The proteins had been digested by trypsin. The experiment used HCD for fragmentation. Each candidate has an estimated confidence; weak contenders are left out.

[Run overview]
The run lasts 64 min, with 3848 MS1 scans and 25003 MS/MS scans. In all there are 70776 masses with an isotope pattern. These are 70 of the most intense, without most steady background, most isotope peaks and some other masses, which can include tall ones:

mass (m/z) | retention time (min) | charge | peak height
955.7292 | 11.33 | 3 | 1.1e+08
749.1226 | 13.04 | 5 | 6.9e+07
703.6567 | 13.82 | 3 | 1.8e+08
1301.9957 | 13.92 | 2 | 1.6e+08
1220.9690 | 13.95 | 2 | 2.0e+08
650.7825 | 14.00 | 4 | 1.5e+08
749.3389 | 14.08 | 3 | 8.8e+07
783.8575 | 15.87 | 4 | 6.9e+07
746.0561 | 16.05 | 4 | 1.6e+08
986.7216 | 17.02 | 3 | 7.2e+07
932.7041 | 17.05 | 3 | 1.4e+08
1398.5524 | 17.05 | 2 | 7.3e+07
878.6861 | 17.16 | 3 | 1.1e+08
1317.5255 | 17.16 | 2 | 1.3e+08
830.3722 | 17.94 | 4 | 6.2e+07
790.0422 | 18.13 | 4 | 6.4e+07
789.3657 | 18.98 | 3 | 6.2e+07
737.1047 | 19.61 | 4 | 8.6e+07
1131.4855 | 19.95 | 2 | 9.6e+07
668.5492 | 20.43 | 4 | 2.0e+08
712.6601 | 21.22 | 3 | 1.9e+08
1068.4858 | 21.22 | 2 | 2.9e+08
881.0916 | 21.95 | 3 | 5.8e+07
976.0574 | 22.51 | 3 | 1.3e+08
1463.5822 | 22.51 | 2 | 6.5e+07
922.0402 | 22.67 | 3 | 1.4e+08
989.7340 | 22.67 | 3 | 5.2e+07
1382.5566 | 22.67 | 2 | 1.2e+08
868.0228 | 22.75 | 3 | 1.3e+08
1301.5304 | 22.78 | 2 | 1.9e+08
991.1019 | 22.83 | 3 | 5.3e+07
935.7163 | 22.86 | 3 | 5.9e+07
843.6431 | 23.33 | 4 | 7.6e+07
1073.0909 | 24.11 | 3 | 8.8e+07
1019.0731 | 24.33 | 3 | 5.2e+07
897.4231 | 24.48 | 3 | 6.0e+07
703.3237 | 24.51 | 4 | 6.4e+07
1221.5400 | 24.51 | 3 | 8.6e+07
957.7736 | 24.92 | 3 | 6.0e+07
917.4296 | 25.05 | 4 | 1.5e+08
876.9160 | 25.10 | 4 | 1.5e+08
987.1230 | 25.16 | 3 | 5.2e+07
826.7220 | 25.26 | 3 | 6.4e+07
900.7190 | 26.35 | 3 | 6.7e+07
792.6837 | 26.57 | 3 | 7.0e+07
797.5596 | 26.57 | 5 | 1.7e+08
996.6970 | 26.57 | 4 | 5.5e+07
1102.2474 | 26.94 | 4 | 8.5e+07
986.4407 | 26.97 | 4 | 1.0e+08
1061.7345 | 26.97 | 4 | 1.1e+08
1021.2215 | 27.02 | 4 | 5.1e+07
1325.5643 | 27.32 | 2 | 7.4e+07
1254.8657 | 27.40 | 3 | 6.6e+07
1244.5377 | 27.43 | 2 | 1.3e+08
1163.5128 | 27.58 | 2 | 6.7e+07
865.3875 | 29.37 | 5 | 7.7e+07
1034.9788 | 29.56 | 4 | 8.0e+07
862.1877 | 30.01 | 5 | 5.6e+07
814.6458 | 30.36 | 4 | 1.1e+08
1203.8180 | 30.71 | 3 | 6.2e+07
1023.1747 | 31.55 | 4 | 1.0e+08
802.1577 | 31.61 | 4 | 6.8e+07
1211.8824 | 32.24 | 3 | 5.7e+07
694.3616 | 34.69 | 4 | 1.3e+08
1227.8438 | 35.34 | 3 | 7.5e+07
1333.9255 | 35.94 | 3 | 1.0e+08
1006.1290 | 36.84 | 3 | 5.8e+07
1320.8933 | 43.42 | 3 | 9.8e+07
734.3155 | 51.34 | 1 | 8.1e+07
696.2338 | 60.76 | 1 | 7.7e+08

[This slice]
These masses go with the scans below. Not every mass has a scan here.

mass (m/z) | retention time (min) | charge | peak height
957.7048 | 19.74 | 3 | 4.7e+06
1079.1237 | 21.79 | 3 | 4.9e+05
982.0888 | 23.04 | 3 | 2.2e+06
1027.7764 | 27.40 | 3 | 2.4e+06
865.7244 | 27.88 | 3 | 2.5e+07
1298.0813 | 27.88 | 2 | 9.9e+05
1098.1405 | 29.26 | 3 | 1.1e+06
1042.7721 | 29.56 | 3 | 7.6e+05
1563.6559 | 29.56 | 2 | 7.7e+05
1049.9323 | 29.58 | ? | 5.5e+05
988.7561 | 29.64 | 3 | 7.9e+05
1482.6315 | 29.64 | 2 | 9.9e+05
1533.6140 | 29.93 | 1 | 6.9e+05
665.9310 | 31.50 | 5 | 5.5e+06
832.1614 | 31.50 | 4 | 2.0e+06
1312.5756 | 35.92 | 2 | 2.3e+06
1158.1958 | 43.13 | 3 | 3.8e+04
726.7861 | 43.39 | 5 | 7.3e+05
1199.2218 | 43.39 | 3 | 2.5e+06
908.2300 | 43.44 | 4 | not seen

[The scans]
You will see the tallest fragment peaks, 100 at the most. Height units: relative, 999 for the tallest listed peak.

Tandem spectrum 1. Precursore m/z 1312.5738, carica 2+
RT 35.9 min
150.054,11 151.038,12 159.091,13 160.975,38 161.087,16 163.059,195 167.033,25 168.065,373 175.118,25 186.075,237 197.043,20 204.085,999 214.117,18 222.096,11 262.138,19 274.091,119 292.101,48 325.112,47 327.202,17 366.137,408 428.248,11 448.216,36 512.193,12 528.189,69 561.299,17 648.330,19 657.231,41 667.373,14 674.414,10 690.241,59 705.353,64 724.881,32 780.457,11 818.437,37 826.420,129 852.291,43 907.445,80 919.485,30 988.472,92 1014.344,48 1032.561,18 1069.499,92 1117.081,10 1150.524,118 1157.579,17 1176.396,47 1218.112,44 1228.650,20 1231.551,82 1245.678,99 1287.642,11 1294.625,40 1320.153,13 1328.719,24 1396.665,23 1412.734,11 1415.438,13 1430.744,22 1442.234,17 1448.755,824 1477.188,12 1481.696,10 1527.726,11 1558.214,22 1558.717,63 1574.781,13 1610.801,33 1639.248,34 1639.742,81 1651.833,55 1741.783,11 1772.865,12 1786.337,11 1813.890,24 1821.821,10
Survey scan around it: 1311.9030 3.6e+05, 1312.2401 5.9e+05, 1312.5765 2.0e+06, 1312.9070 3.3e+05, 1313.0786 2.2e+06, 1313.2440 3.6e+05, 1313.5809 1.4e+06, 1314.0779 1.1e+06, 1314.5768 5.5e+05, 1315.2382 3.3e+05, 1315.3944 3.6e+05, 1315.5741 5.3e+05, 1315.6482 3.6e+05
Interpretation: VNLTLGSIWDK with an N-glycan of about 1378 Da, composition not settled, probable
Fragment annotation:
204.085  oxonium HexNAc
1448.755  Y1
366.137  oxonium HexHexNAc
168.065  oxonium HexNAc-2H2O
186.075  oxonium HexNAc-H2O
826.420  Y2^2
1245.678  Y0
1069.499  Y5^2
988.472  Y4^2
907.445  Y3^2
528.189  oxonium Hex2HexNAc
705.353  y6
1651.833  Y2
818.437  y7
448.216  y3
724.881  Y1^2
919.485  y8
1813.890  Y3
648.330  y5
262.138  y2
1032.561  y9
214.117  b2
561.299  y4
327.202  b3
667.373  b7-H2O
159.091  W immonium
428.248  b4
780.457  b8-H2O

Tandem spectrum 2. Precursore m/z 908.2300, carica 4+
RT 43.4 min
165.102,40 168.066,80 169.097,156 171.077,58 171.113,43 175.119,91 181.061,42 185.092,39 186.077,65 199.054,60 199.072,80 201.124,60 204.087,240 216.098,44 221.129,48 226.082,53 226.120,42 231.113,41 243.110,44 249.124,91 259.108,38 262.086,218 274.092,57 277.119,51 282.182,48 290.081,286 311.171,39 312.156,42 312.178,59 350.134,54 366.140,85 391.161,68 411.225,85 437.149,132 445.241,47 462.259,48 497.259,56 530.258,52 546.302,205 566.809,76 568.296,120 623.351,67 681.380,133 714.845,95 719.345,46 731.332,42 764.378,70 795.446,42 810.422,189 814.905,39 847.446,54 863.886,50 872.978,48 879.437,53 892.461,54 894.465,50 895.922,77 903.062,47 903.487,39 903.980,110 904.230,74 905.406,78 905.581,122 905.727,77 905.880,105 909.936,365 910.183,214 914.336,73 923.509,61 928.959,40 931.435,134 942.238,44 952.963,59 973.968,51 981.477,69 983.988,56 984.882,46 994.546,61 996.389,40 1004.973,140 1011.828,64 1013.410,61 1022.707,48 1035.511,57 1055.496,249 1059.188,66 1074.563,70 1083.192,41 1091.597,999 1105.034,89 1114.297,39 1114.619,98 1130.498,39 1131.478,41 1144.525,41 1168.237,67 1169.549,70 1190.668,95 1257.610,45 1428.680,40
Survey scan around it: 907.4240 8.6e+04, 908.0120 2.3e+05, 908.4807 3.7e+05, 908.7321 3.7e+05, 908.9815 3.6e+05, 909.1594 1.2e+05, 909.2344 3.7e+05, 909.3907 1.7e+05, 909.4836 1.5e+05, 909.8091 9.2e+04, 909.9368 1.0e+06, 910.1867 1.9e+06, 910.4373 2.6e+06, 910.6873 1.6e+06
Interpretation: C[Carbamidomethyl]EFQDAYVLLSEKKISSIQSIVPALEIANAHR, probable
Fragment annotation:
1091.597  y10
290.081  b2
262.086  a2
546.302  y10^2
810.422  y7
681.380  y6
437.149  b3
568.296  y5
903.980  parent-NH3^4
1190.668  y11
175.119  y1
411.225  int. PALE
904.230  parent-NH3^4+i
914.336  b7
1074.563  y10-NH3
391.161  int. FQD
994.546  y9
1013.410  b8
923.509  y8
312.178  y2
497.259  y4
350.134  int. DAY
462.259  y8^2
282.182  int. PAL

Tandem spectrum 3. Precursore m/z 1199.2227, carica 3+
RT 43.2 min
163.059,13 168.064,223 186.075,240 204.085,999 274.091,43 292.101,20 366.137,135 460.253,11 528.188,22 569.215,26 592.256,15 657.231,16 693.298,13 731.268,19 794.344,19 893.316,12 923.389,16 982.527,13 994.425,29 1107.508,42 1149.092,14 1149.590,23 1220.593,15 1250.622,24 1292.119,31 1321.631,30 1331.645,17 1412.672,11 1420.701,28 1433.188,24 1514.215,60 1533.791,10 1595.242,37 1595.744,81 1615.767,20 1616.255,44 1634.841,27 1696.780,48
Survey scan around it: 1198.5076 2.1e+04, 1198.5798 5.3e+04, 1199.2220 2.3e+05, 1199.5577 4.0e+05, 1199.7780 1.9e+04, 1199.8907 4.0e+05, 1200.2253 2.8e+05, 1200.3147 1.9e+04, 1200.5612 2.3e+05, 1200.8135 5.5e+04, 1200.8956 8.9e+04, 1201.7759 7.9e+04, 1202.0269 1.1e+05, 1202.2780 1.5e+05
Interpretation: FVNVTIVTILAETTSDNEK, glycosylated (about 1502 Da of glycan, composition uncertain), probable
Fragment annotation:
204.085  oxonium HexNAc
186.075  oxonium HexNAc-H2O
168.064  oxonium HexNAc-2H2O
366.137  oxonium HexHexNAc
1107.508  y10
1321.631  y12
994.425  y9
1420.701  y13
1634.841  y15
1250.622  Y2^2
1149.590  Y1^2+i
528.188  oxonium Hex2HexNAc
794.344  y7
1331.645  Y3^2
923.389  y8
1220.593  y11
592.256  y5
1149.092  Y1^2
693.298  y6
1412.672  Y4^2
460.253  b4
1533.791  y14

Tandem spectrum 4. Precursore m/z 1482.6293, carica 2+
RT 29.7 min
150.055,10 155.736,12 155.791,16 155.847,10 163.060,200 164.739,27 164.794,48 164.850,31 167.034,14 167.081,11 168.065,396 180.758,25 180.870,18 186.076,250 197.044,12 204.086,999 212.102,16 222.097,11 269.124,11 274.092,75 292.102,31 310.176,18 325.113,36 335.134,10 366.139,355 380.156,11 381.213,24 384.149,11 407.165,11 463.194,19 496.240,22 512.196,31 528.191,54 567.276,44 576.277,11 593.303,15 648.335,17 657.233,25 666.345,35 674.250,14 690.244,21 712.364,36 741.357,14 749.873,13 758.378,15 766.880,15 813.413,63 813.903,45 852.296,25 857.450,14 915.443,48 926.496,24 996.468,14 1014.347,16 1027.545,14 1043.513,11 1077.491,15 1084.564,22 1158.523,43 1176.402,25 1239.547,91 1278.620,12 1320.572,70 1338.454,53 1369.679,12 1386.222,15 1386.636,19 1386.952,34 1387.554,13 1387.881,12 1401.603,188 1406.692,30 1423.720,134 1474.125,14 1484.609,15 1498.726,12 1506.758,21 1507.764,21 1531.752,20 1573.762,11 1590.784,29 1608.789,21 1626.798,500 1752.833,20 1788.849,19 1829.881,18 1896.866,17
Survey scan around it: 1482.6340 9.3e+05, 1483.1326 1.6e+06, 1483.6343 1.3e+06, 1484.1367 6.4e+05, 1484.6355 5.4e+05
Interpretation: AGPNGTLFVADAYK, glycosylated (about 1541 Da of glycan, composition uncertain), probable
Fragment annotation:
204.086  oxonium HexNAc
1626.798  Y1
168.065  oxonium HexNAc-2H2O
366.139  oxonium HexHexNAc
186.076  oxonium HexNAc-H2O
1423.720  Y0
813.413  y7
528.191  oxonium Hex2HexNAc
915.443  Y2^2
813.903  Y1^2
567.276  y5
1158.523  Y5^2
712.364  Y0^2
666.345  y6
926.496  y8
381.213  y3
1084.564  y10
496.240  y4
1829.881  Y2
310.176  y2
648.335  y12^2
212.102  int. PN
1077.491  Y4^2
593.303  b7-H2O
758.378  b8
857.450  b9
741.357  b8-NH3
1027.545  y9
996.468  Y3^2
1043.513  b11
269.124  int. GPN
380.156  b5-NH3

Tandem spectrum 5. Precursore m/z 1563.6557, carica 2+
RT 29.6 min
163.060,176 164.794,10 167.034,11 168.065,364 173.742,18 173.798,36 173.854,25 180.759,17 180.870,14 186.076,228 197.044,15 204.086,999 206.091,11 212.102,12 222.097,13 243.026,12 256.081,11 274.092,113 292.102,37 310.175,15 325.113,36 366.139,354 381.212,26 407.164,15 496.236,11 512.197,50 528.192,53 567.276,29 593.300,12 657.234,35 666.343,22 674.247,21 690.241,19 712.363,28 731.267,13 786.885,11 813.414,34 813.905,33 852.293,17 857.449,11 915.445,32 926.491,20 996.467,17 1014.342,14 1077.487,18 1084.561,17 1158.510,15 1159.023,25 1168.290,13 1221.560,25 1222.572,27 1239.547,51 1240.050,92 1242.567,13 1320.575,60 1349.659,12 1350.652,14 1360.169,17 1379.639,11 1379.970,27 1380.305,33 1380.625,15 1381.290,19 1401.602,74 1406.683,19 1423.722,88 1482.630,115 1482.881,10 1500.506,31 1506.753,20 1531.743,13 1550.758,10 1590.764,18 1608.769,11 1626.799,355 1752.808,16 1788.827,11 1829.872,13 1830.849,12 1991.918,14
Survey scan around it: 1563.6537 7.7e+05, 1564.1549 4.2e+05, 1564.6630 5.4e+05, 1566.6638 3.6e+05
Interpretation: AGPNGTLFVADAYK, glycosylated (about 1703 Da of glycan, composition uncertain), probable
Fragment annotation:
204.086  oxonium HexNAc
168.065  oxonium HexNAc-2H2O
1626.799  Y1
366.139  oxonium HexHexNAc
186.076  oxonium HexNAc-H2O
1423.722  Y0
528.192  oxonium Hex2HexNAc
813.414  y7
813.905  Y1^2
915.445  Y2^2
567.276  y5
712.363  Y0^2
381.212  y3
666.343  y6
926.491  y8
1077.487  Y4^2
996.467  Y3^2
1084.561  y10
310.175  y2
1158.510  Y5^2
1991.918  Y3
1829.872  Y2
212.102  int. PN
593.300  b7-H2O
857.449  b9
496.236  y4

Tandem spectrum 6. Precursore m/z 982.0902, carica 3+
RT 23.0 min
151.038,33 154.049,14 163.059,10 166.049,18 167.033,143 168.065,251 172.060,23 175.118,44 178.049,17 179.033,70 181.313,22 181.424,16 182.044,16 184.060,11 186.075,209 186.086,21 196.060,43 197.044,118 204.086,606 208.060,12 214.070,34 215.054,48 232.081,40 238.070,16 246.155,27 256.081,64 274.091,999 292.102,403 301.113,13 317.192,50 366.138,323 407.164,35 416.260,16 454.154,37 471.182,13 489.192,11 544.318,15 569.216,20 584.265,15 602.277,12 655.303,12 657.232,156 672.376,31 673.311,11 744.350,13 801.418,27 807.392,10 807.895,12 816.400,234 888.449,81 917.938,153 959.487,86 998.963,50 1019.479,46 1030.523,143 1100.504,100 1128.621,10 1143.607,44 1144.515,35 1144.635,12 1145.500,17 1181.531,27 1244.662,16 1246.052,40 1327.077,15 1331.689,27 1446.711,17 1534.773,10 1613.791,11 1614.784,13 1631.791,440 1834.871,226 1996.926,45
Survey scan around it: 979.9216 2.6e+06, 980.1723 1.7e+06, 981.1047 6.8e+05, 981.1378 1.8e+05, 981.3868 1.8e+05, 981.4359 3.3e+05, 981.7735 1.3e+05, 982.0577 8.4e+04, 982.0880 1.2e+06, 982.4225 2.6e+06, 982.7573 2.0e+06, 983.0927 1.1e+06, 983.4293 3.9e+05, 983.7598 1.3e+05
Interpretation: GQDSTIAASEQQVAAR plus O-linked sugar of composition HexNAc2Hex2NeuAc2 (+1312.455 Da), site not determined, probable
Fragment annotation:
274.091  oxonium NeuAc-H2O
204.086  oxonium HexNAc
1631.791  Y0
292.102  oxonium NeuAc
366.138  oxonium HexHexNAc
168.065  oxonium HexNAc-2H2O
816.400  Y0^2
1834.871  Y1
186.075  oxonium HexNAc-H2O
657.232  oxonium HexHexNAcNeuAc
917.938  Y1^2
1030.523  y10
959.487  y9
888.449  y8
317.192  y3
175.118  y1
1143.607  y11
672.376  y6
1331.689  y13
246.155  y2
801.418  y7
186.086  b2
1446.711  y14
1244.662  y12
416.260  y4
584.265  b6-H2O
544.318  y5
301.113  b3
744.350  b8
471.182  b5-H2O
655.303  b7-H2O
602.277  b6
673.311  b7
489.192  b5

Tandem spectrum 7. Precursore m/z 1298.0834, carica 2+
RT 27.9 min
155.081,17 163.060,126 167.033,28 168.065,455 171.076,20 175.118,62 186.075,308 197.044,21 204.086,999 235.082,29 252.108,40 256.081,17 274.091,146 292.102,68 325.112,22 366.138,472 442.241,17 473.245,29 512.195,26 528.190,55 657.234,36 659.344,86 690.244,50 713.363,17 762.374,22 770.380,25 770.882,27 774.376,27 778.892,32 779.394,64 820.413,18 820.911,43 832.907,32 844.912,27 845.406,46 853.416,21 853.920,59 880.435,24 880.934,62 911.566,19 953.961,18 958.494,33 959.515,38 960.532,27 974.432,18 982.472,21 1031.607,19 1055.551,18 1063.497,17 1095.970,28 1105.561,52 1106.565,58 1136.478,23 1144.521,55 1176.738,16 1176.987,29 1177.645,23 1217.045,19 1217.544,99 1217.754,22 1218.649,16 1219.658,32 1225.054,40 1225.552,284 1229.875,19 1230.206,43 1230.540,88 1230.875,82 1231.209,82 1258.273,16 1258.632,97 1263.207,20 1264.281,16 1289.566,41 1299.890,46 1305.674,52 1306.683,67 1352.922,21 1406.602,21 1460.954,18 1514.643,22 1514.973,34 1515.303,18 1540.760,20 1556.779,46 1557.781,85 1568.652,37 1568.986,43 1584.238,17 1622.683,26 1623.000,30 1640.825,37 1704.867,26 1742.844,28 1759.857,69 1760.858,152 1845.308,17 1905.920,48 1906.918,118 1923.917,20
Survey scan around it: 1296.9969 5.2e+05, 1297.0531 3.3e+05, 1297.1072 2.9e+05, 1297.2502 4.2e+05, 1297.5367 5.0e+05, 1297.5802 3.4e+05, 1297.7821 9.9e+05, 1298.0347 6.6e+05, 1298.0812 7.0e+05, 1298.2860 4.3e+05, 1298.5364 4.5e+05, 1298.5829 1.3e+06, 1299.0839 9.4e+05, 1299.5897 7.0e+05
Interpretation: NHSIFLADINQER carrying about 1038 Da of N-glycan of unsettled composition, probable
Fragment annotation:
204.086  oxonium HexNAc
366.138  oxonium HexHexNAc
168.065  oxonium HexNAc-2H2O
186.075  oxonium HexNAc-H2O
659.344  y5
1557.781  Y0+i
1759.857  Y1
1306.683  y11+i
175.118  y1
1106.565  y9+i
528.190  oxonium Hex2HexNAc
1305.674  y11
1105.561  y9
1905.920  Y1+Fuc
845.406  y7
1556.779  Y0
252.108  b2
1225.054  Y5^2
958.494  y8
778.892  Y0^2
235.082  b2-NH3
774.376  y6
512.195  oxonium HexHexNAcFuc
880.435  b8-H2O
713.363  y12-NH3^2
1218.649  y10

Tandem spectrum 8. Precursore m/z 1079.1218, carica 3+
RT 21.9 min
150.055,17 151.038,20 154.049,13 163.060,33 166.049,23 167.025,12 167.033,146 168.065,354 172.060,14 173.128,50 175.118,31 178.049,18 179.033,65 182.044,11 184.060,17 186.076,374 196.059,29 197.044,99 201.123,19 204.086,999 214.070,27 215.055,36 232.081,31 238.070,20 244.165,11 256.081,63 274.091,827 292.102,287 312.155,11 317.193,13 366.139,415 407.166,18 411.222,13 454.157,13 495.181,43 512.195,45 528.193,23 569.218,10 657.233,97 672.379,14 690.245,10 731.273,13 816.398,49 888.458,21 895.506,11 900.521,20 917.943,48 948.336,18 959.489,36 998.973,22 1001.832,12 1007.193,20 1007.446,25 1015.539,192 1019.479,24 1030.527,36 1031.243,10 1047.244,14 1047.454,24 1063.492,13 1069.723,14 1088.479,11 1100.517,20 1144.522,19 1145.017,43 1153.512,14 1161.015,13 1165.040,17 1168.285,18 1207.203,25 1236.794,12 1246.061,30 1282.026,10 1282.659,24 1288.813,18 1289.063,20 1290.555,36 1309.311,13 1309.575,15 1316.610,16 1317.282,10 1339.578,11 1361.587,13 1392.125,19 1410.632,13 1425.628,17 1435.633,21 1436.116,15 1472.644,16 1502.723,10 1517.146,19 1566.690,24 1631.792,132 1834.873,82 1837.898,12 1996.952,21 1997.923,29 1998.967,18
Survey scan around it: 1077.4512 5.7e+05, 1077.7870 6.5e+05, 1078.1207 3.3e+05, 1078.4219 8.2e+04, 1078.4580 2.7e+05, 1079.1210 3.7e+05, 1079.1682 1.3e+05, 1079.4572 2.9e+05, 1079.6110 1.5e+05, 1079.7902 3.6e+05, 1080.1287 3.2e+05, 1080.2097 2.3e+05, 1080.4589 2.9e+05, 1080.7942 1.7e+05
Interpretation: GQDSTIAASEQQVAAR with O-linked sugar of composition HexNAc2Hex2NeuAc3 (+1603.551 Da) (unlocalised), probable
Fragment annotation:
204.086  oxonium HexNAc
274.091  oxonium NeuAc-H2O
366.139  oxonium HexHexNAc
186.076  oxonium HexNAc-H2O
168.065  oxonium HexNAc-2H2O
292.102  oxonium NeuAc
1631.792  Y0
657.233  oxonium HexHexNAcNeuAc
1834.873  Y1
816.398  Y0^2
917.943  Y1^2
959.489  y9
1030.527  y10
175.118  y1
528.193  oxonium Hex2HexNAc
888.458  y8
672.379  y6
317.193  y3
1088.479  b11

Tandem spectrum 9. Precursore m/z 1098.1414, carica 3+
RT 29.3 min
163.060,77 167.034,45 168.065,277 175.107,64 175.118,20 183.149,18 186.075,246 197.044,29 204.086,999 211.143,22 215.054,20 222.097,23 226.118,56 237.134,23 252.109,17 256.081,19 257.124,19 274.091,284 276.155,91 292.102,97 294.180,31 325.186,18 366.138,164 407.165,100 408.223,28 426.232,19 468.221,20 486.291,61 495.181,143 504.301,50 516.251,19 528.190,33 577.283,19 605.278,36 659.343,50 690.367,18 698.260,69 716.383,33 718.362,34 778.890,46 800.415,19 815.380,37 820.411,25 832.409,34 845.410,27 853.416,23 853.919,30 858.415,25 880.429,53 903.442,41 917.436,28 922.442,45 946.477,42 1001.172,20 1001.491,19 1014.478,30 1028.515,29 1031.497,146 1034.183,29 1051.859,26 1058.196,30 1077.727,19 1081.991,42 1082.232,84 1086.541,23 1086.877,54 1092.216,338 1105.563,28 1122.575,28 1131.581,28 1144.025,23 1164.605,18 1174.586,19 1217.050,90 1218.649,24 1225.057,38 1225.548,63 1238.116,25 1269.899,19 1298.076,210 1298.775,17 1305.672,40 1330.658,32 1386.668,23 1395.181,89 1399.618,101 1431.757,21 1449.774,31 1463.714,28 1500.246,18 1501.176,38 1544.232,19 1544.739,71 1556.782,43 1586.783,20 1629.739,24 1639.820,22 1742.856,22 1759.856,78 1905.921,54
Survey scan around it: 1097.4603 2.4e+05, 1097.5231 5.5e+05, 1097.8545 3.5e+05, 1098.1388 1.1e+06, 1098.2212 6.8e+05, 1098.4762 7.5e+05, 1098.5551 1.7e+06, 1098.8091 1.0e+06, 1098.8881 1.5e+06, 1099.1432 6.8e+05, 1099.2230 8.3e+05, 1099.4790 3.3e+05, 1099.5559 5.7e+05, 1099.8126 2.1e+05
Interpretation: N[Glycan:HexNAc4Hex3Fuc1NeuAc1]HSIFLADINQER, probable
Fragment annotation:
204.086  oxonium HexNAc
274.091  oxonium NeuAc-H2O
168.065  oxonium HexNAc-2H2O
186.075  oxonium HexNAc-H2O
366.138  oxonium HexHexNAc
292.102  oxonium NeuAc
1759.856  Y1
1225.548  Y5^2+i
1905.921  Y1+Fuc
880.429  b8-H2O
659.343  y5
778.890  Y0^2
1556.782  Y0
1305.672  y11
1225.057  Y5^2
528.190  oxonium Hex2HexNAc
1105.563  y9
845.410  y7
1218.649  y10
1144.025  Y4^2
175.118  y1
252.109  b2

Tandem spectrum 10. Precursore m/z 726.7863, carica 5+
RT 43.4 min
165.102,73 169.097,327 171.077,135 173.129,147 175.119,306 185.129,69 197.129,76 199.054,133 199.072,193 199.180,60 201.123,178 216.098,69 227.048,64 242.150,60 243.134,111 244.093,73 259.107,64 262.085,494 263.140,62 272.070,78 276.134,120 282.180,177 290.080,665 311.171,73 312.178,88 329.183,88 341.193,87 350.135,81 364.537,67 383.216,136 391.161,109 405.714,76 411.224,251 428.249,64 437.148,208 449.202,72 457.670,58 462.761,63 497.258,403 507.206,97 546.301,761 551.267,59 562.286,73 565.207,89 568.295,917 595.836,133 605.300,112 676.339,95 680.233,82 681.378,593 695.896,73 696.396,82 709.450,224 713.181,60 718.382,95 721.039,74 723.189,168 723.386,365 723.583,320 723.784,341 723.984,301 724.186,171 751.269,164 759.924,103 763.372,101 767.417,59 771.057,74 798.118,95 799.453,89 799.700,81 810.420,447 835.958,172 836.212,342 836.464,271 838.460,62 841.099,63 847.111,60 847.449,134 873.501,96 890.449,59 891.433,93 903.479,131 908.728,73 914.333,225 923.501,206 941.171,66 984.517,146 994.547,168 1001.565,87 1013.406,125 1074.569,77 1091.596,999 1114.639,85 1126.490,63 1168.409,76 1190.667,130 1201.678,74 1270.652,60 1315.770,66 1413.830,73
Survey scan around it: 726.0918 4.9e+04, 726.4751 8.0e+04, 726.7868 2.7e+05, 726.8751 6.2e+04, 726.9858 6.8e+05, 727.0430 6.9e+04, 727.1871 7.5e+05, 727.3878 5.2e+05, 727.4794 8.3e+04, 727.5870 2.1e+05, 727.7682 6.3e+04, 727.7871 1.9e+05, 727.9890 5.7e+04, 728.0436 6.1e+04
The same neutral mass as scan 2, at another charge and at about the same time. Recurring here: that scan's y5, y6, y7, y8, y9, y10, y10^2 and y11.
Interpretation: C[Carbamidomethyl]EFQDAYVLLSEKKISSIQSIVPALEIANAHR, confident
Fragment annotation:
1091.596  y10
568.295  y5
546.301  y10^2
290.080  b2
681.378  y6
262.085  a2
810.420  y7
497.258  y4
723.386  parent-NH3^5
723.784  parent-NH3^5+2i
169.097  int. PA
723.583  parent-NH3^5+i
175.119  y1
723.984  parent-NH3^5+3i
411.224  int. PALE
914.333  b7
437.148  b3
923.501  y8
201.123  int. LS
282.180  int. PAL
994.547  y9
723.189  parent-H2O^5
751.269  b6
173.129  int. LS-CO
383.216  y3
847.449  b22^3+i
595.836  y11^2
1190.667  y11
1013.406  b8
276.134  y5-NH3^2
243.134  int. LE
391.161  int. FQD
759.924  y14^2
565.207  b4
312.178  y2
329.183  int. SIQ
341.193  y6^2
680.233  b5
696.396  y13^2+i
350.135  int. DAY
272.070  b2-H2O
1074.569  y10-NH3
405.714  y7^2
197.129  int. VP
244.093  int. QD
311.171  int. SIQ-H2O
695.896  y13^2
449.202  int. DAYV
216.098  int. QS
185.129  int. AL
364.537  y10^3
428.249  int. QSIV
1126.490  b9
263.140  int. YV
242.150  int. IQ
847.111  b22^3
551.267  y5-NH3

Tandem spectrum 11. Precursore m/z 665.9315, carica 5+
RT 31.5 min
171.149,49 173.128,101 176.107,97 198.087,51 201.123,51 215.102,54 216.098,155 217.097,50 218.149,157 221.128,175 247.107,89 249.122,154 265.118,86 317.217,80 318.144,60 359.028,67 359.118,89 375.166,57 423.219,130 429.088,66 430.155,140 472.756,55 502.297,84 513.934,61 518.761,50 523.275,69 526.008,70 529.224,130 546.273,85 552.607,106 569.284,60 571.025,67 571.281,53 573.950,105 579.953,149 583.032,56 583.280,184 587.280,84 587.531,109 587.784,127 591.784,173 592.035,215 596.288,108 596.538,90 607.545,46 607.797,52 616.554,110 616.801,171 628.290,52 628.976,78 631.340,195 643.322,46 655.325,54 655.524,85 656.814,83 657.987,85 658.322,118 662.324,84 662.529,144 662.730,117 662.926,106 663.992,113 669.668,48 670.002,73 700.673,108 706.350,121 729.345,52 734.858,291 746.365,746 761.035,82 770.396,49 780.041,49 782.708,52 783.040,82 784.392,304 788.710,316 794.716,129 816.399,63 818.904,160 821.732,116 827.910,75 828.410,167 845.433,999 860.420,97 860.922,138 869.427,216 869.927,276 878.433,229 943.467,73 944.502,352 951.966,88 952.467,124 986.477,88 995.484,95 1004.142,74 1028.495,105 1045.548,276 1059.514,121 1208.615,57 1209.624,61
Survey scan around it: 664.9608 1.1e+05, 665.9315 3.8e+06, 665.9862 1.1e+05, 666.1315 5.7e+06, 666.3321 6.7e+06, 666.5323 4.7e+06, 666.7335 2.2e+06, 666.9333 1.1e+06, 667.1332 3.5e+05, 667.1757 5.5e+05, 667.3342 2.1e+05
Interpretation: FTC[Carbamidomethyl]SGKPIHHFVGVSTFSQYTVVDENAVAK, confident
Fragment annotation:
845.433  y8
746.365  y7
944.502  y9
784.392  b14^2
734.858  b13^2
869.927  b16-NH3^2
1045.548  y10
878.433  b16^2
869.427  b16-H2O^2
631.340  y6
583.280  b10^2
221.128  a2
828.410  y8-NH3
818.904  b15-H2O^2
218.149  y2
216.098  int. SQ
249.122  b2
662.529  parent-NH3^5
430.155  int. DENA
423.219  y8^2
794.716  b21^3
952.467  b17^2+i
706.350  b12^2
1059.514  b19^2
662.730  parent-NH3^5+i
663.992  b18^3
662.926  parent-NH3^5+2i
1028.495  b9
995.484  b18^2
247.107  int. YT-H2O
359.118  int. DEN
986.477  b18-H2O^2
951.966  b17^2
265.118  int. YT
662.324  parent-H2O^5
502.297  y5
656.814  b11^2
761.035  b20^3
317.217  y3
827.910  b15^2
523.275  y10^2
1209.624  y11+i
1208.615  y11
472.756  y9^2
215.102  int. VD
729.345  y7-NH3
201.123  y2-NH3
198.087  int. SQ-H2O

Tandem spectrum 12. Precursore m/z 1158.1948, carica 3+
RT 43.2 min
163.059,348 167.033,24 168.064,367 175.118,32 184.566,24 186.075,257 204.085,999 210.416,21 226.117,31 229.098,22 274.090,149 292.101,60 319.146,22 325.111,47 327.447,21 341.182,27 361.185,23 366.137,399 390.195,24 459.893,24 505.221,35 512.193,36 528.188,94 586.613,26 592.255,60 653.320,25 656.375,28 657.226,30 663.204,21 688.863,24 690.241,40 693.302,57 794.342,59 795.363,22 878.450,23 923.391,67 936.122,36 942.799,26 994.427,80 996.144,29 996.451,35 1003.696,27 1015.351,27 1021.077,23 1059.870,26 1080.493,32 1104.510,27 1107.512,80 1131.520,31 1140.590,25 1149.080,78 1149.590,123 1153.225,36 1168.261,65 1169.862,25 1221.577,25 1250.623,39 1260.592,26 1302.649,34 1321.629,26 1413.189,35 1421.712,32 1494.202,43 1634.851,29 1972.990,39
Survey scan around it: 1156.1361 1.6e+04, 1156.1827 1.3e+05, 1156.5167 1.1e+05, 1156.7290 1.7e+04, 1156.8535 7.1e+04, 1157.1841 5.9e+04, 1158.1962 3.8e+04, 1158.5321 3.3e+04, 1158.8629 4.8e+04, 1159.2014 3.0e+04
Interpretation: FVNVTIVTILAETTSDNEK carrying about 1378 Da of N-glycan of unsettled composition, probable
Fragment annotation:
204.085  oxonium HexNAc
366.137  oxonium HexHexNAc
168.064  oxonium HexNAc-2H2O
186.075  oxonium HexNAc-H2O
1149.590  Y1^2+i
528.188  oxonium Hex2HexNAc
1107.512  y10
994.427  y9
1149.080  Y1^2
923.391  y8
592.255  y5
794.342  y7
693.302  y6
1250.623  Y2^2
505.221  y4
996.144  Y5^3
1634.851  y15
656.375  b6-H2O
1321.629  y12
390.195  y3
361.185  b3

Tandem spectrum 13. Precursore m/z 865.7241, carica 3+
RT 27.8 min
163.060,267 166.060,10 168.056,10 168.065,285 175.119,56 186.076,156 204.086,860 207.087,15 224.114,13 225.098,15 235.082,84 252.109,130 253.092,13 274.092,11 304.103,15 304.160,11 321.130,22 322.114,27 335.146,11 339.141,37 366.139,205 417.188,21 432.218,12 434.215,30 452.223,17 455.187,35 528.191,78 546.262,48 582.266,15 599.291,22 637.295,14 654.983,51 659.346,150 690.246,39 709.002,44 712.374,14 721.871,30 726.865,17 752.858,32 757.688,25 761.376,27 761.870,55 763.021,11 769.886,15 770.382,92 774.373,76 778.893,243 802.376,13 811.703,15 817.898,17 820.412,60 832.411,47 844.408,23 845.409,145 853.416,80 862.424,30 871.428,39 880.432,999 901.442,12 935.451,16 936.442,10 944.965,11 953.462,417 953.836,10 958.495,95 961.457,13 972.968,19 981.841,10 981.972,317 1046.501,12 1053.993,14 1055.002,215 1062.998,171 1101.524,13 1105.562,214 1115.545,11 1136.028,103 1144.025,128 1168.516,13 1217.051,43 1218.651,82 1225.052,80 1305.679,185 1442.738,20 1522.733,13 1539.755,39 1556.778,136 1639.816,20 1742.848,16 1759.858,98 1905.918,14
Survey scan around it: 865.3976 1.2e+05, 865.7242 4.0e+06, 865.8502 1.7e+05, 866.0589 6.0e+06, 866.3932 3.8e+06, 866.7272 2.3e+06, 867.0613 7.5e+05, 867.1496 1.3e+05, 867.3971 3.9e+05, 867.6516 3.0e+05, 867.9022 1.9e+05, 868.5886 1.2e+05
Interpretation: N[Glycan:HexNAc2Hex3Fuc1]HSIFLADINQER, probable
Fragment annotation:
880.432  b8-H2O
204.086  oxonium HexNAc
953.462  Y1+Fuc^2
981.972  Y2^2
168.065  oxonium HexNAc-2H2O
778.893  Y0^2
1055.002  Y2+Fuc^2
1105.562  y9
366.139  oxonium HexHexNAc
1305.679  y11
1062.998  Y3^2
186.076  oxonium HexNAc-H2O
659.346  y5
845.409  y7
1556.778  Y0
252.109  b2
1144.025  Y4^2
1759.858  Y1
958.495  y8
235.082  b2-NH3
1218.651  y10
1225.052  Y5^2
528.191  oxonium Hex2HexNAc
774.373  y6
175.119  y1
654.983  Y2^3
546.262  y4
709.002  Y3^3
339.141  b3
434.215  b4-H2O
721.871  y12^2
322.114  b3-NH3
599.291  b5
321.130  b3-H2O
1442.738  y12
452.223  b4
225.098  int. HS
582.266  b5-NH3
207.087  int. HS-H2O
1905.918  Y1+Fuc
712.374  b6
224.114  a2
432.218  y3
763.021  Y4^3
304.160  y2

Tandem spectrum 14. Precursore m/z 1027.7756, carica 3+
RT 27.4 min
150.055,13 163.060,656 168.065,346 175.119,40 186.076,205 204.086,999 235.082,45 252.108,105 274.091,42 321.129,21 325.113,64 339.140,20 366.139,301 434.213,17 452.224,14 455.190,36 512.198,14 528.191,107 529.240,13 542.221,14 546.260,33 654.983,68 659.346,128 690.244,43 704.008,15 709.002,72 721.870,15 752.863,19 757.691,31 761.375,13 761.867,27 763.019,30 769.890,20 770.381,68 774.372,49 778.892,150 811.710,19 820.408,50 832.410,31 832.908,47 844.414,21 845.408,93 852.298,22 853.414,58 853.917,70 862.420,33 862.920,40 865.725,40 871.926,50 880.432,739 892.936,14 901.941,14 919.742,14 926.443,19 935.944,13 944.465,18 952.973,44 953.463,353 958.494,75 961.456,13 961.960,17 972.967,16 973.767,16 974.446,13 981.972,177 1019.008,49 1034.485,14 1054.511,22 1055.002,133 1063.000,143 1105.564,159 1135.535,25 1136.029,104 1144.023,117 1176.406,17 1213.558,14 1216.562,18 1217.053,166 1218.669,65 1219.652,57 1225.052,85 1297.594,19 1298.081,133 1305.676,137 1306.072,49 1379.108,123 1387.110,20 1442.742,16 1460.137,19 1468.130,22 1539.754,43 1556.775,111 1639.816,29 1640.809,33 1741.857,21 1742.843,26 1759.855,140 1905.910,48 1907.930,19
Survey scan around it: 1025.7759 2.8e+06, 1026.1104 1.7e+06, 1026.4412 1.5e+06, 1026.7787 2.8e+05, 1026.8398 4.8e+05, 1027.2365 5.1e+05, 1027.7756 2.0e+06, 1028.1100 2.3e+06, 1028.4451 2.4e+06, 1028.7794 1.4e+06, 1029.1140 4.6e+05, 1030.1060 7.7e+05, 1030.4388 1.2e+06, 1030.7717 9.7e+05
Interpretation: N[Glycan:HexNAc2Hex6Fuc1]HSIFLADINQER, probable
Fragment annotation:
204.086  oxonium HexNAc
880.432  b8-H2O
953.463  Y1+Fuc^2
168.065  oxonium HexNAc-2H2O
366.139  oxonium HexHexNAc
186.076  oxonium HexNAc-H2O
981.972  Y2^2
1105.564  y9
778.892  Y0^2
1063.000  Y3^2
1759.855  Y1
1305.676  y11
1055.002  Y2+Fuc^2
659.346  y5
1144.023  Y4^2
1556.775  Y0
528.191  oxonium Hex2HexNAc
252.108  b2
845.408  y7
1225.052  Y5^2
958.494  y8
709.002  Y3^3
654.983  Y2^3
774.372  y6
1905.910  Y1+Fuc
235.082  b2-NH3
175.119  y1
546.260  y4
763.019  Y4^3
321.129  b3-H2O
339.140  b3
434.213  b4-H2O
1442.742  y12
721.870  y12^2
452.224  b4
512.198  oxonium HexHexNAcFuc
529.240  y4-NH3

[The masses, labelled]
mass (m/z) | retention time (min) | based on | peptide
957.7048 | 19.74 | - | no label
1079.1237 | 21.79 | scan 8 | GQDSTIAASEQQVAAR with O-linked sugar of composition HexNAc2Hex2NeuAc3 (+1603.551 Da) (unlocalised)
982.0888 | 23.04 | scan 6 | GQDSTIAASEQQVAAR, carrying O-linked sugar of composition HexNAc2Hex2NeuAc2 (+1312.455 Da) at an undetermined site
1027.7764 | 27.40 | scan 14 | N[Glycan:HexNAc2Hex6Fuc1]HSIFLADINQER
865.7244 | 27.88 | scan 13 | N[Glycan:HexNAc2Hex3Fuc1]HSIFLADINQER
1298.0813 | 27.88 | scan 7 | NHSIFLADINQER with an N-glycan of about 1038 Da, composition not settled
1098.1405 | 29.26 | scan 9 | N[Glycan:HexNAc4Hex3Fuc1NeuAc1]HSIFLADINQER
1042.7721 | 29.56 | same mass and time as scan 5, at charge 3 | AGPNGTLFVADAYK carrying about 1703 Da of N-glycan of unsettled composition
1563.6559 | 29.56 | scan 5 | AGPNGTLFVADAYK plus an N-glycan near 1703 Da; its composition is open
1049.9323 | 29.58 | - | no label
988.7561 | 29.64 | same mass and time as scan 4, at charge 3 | AGPNGTLFVADAYK with an N-glycan of about 1541 Da, composition not settled
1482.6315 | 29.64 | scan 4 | AGPNGTLFVADAYK plus an N-glycan near 1541 Da; its composition is open
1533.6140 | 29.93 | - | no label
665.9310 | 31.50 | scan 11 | FTC[Carbamidomethyl]SGKPIHHFVGVSTFSQYTVVDENAVAK
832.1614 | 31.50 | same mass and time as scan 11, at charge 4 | FTC[Carbamidomethyl]SGKPIHHFVGVSTFSQYTVVDENAVAK
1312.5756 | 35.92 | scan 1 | VNLTLGSIWDK carrying about 1378 Da of N-glycan of unsettled composition
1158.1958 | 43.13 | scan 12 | FVNVTIVTILAETTSDNEK with an N-glycan of about 1378 Da, composition not settled
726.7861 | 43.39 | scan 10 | C[Carbamidomethyl]EFQDAYVLLSEKKISSIQSIVPALEIANAHR
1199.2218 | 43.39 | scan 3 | FVNVTIVTILAETTSDNEK plus an N-glycan near 1502 Da; its composition is open
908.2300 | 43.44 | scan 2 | C[Carbamidomethyl]EFQDAYVLLSEKKISSIQSIVPALEIANAHR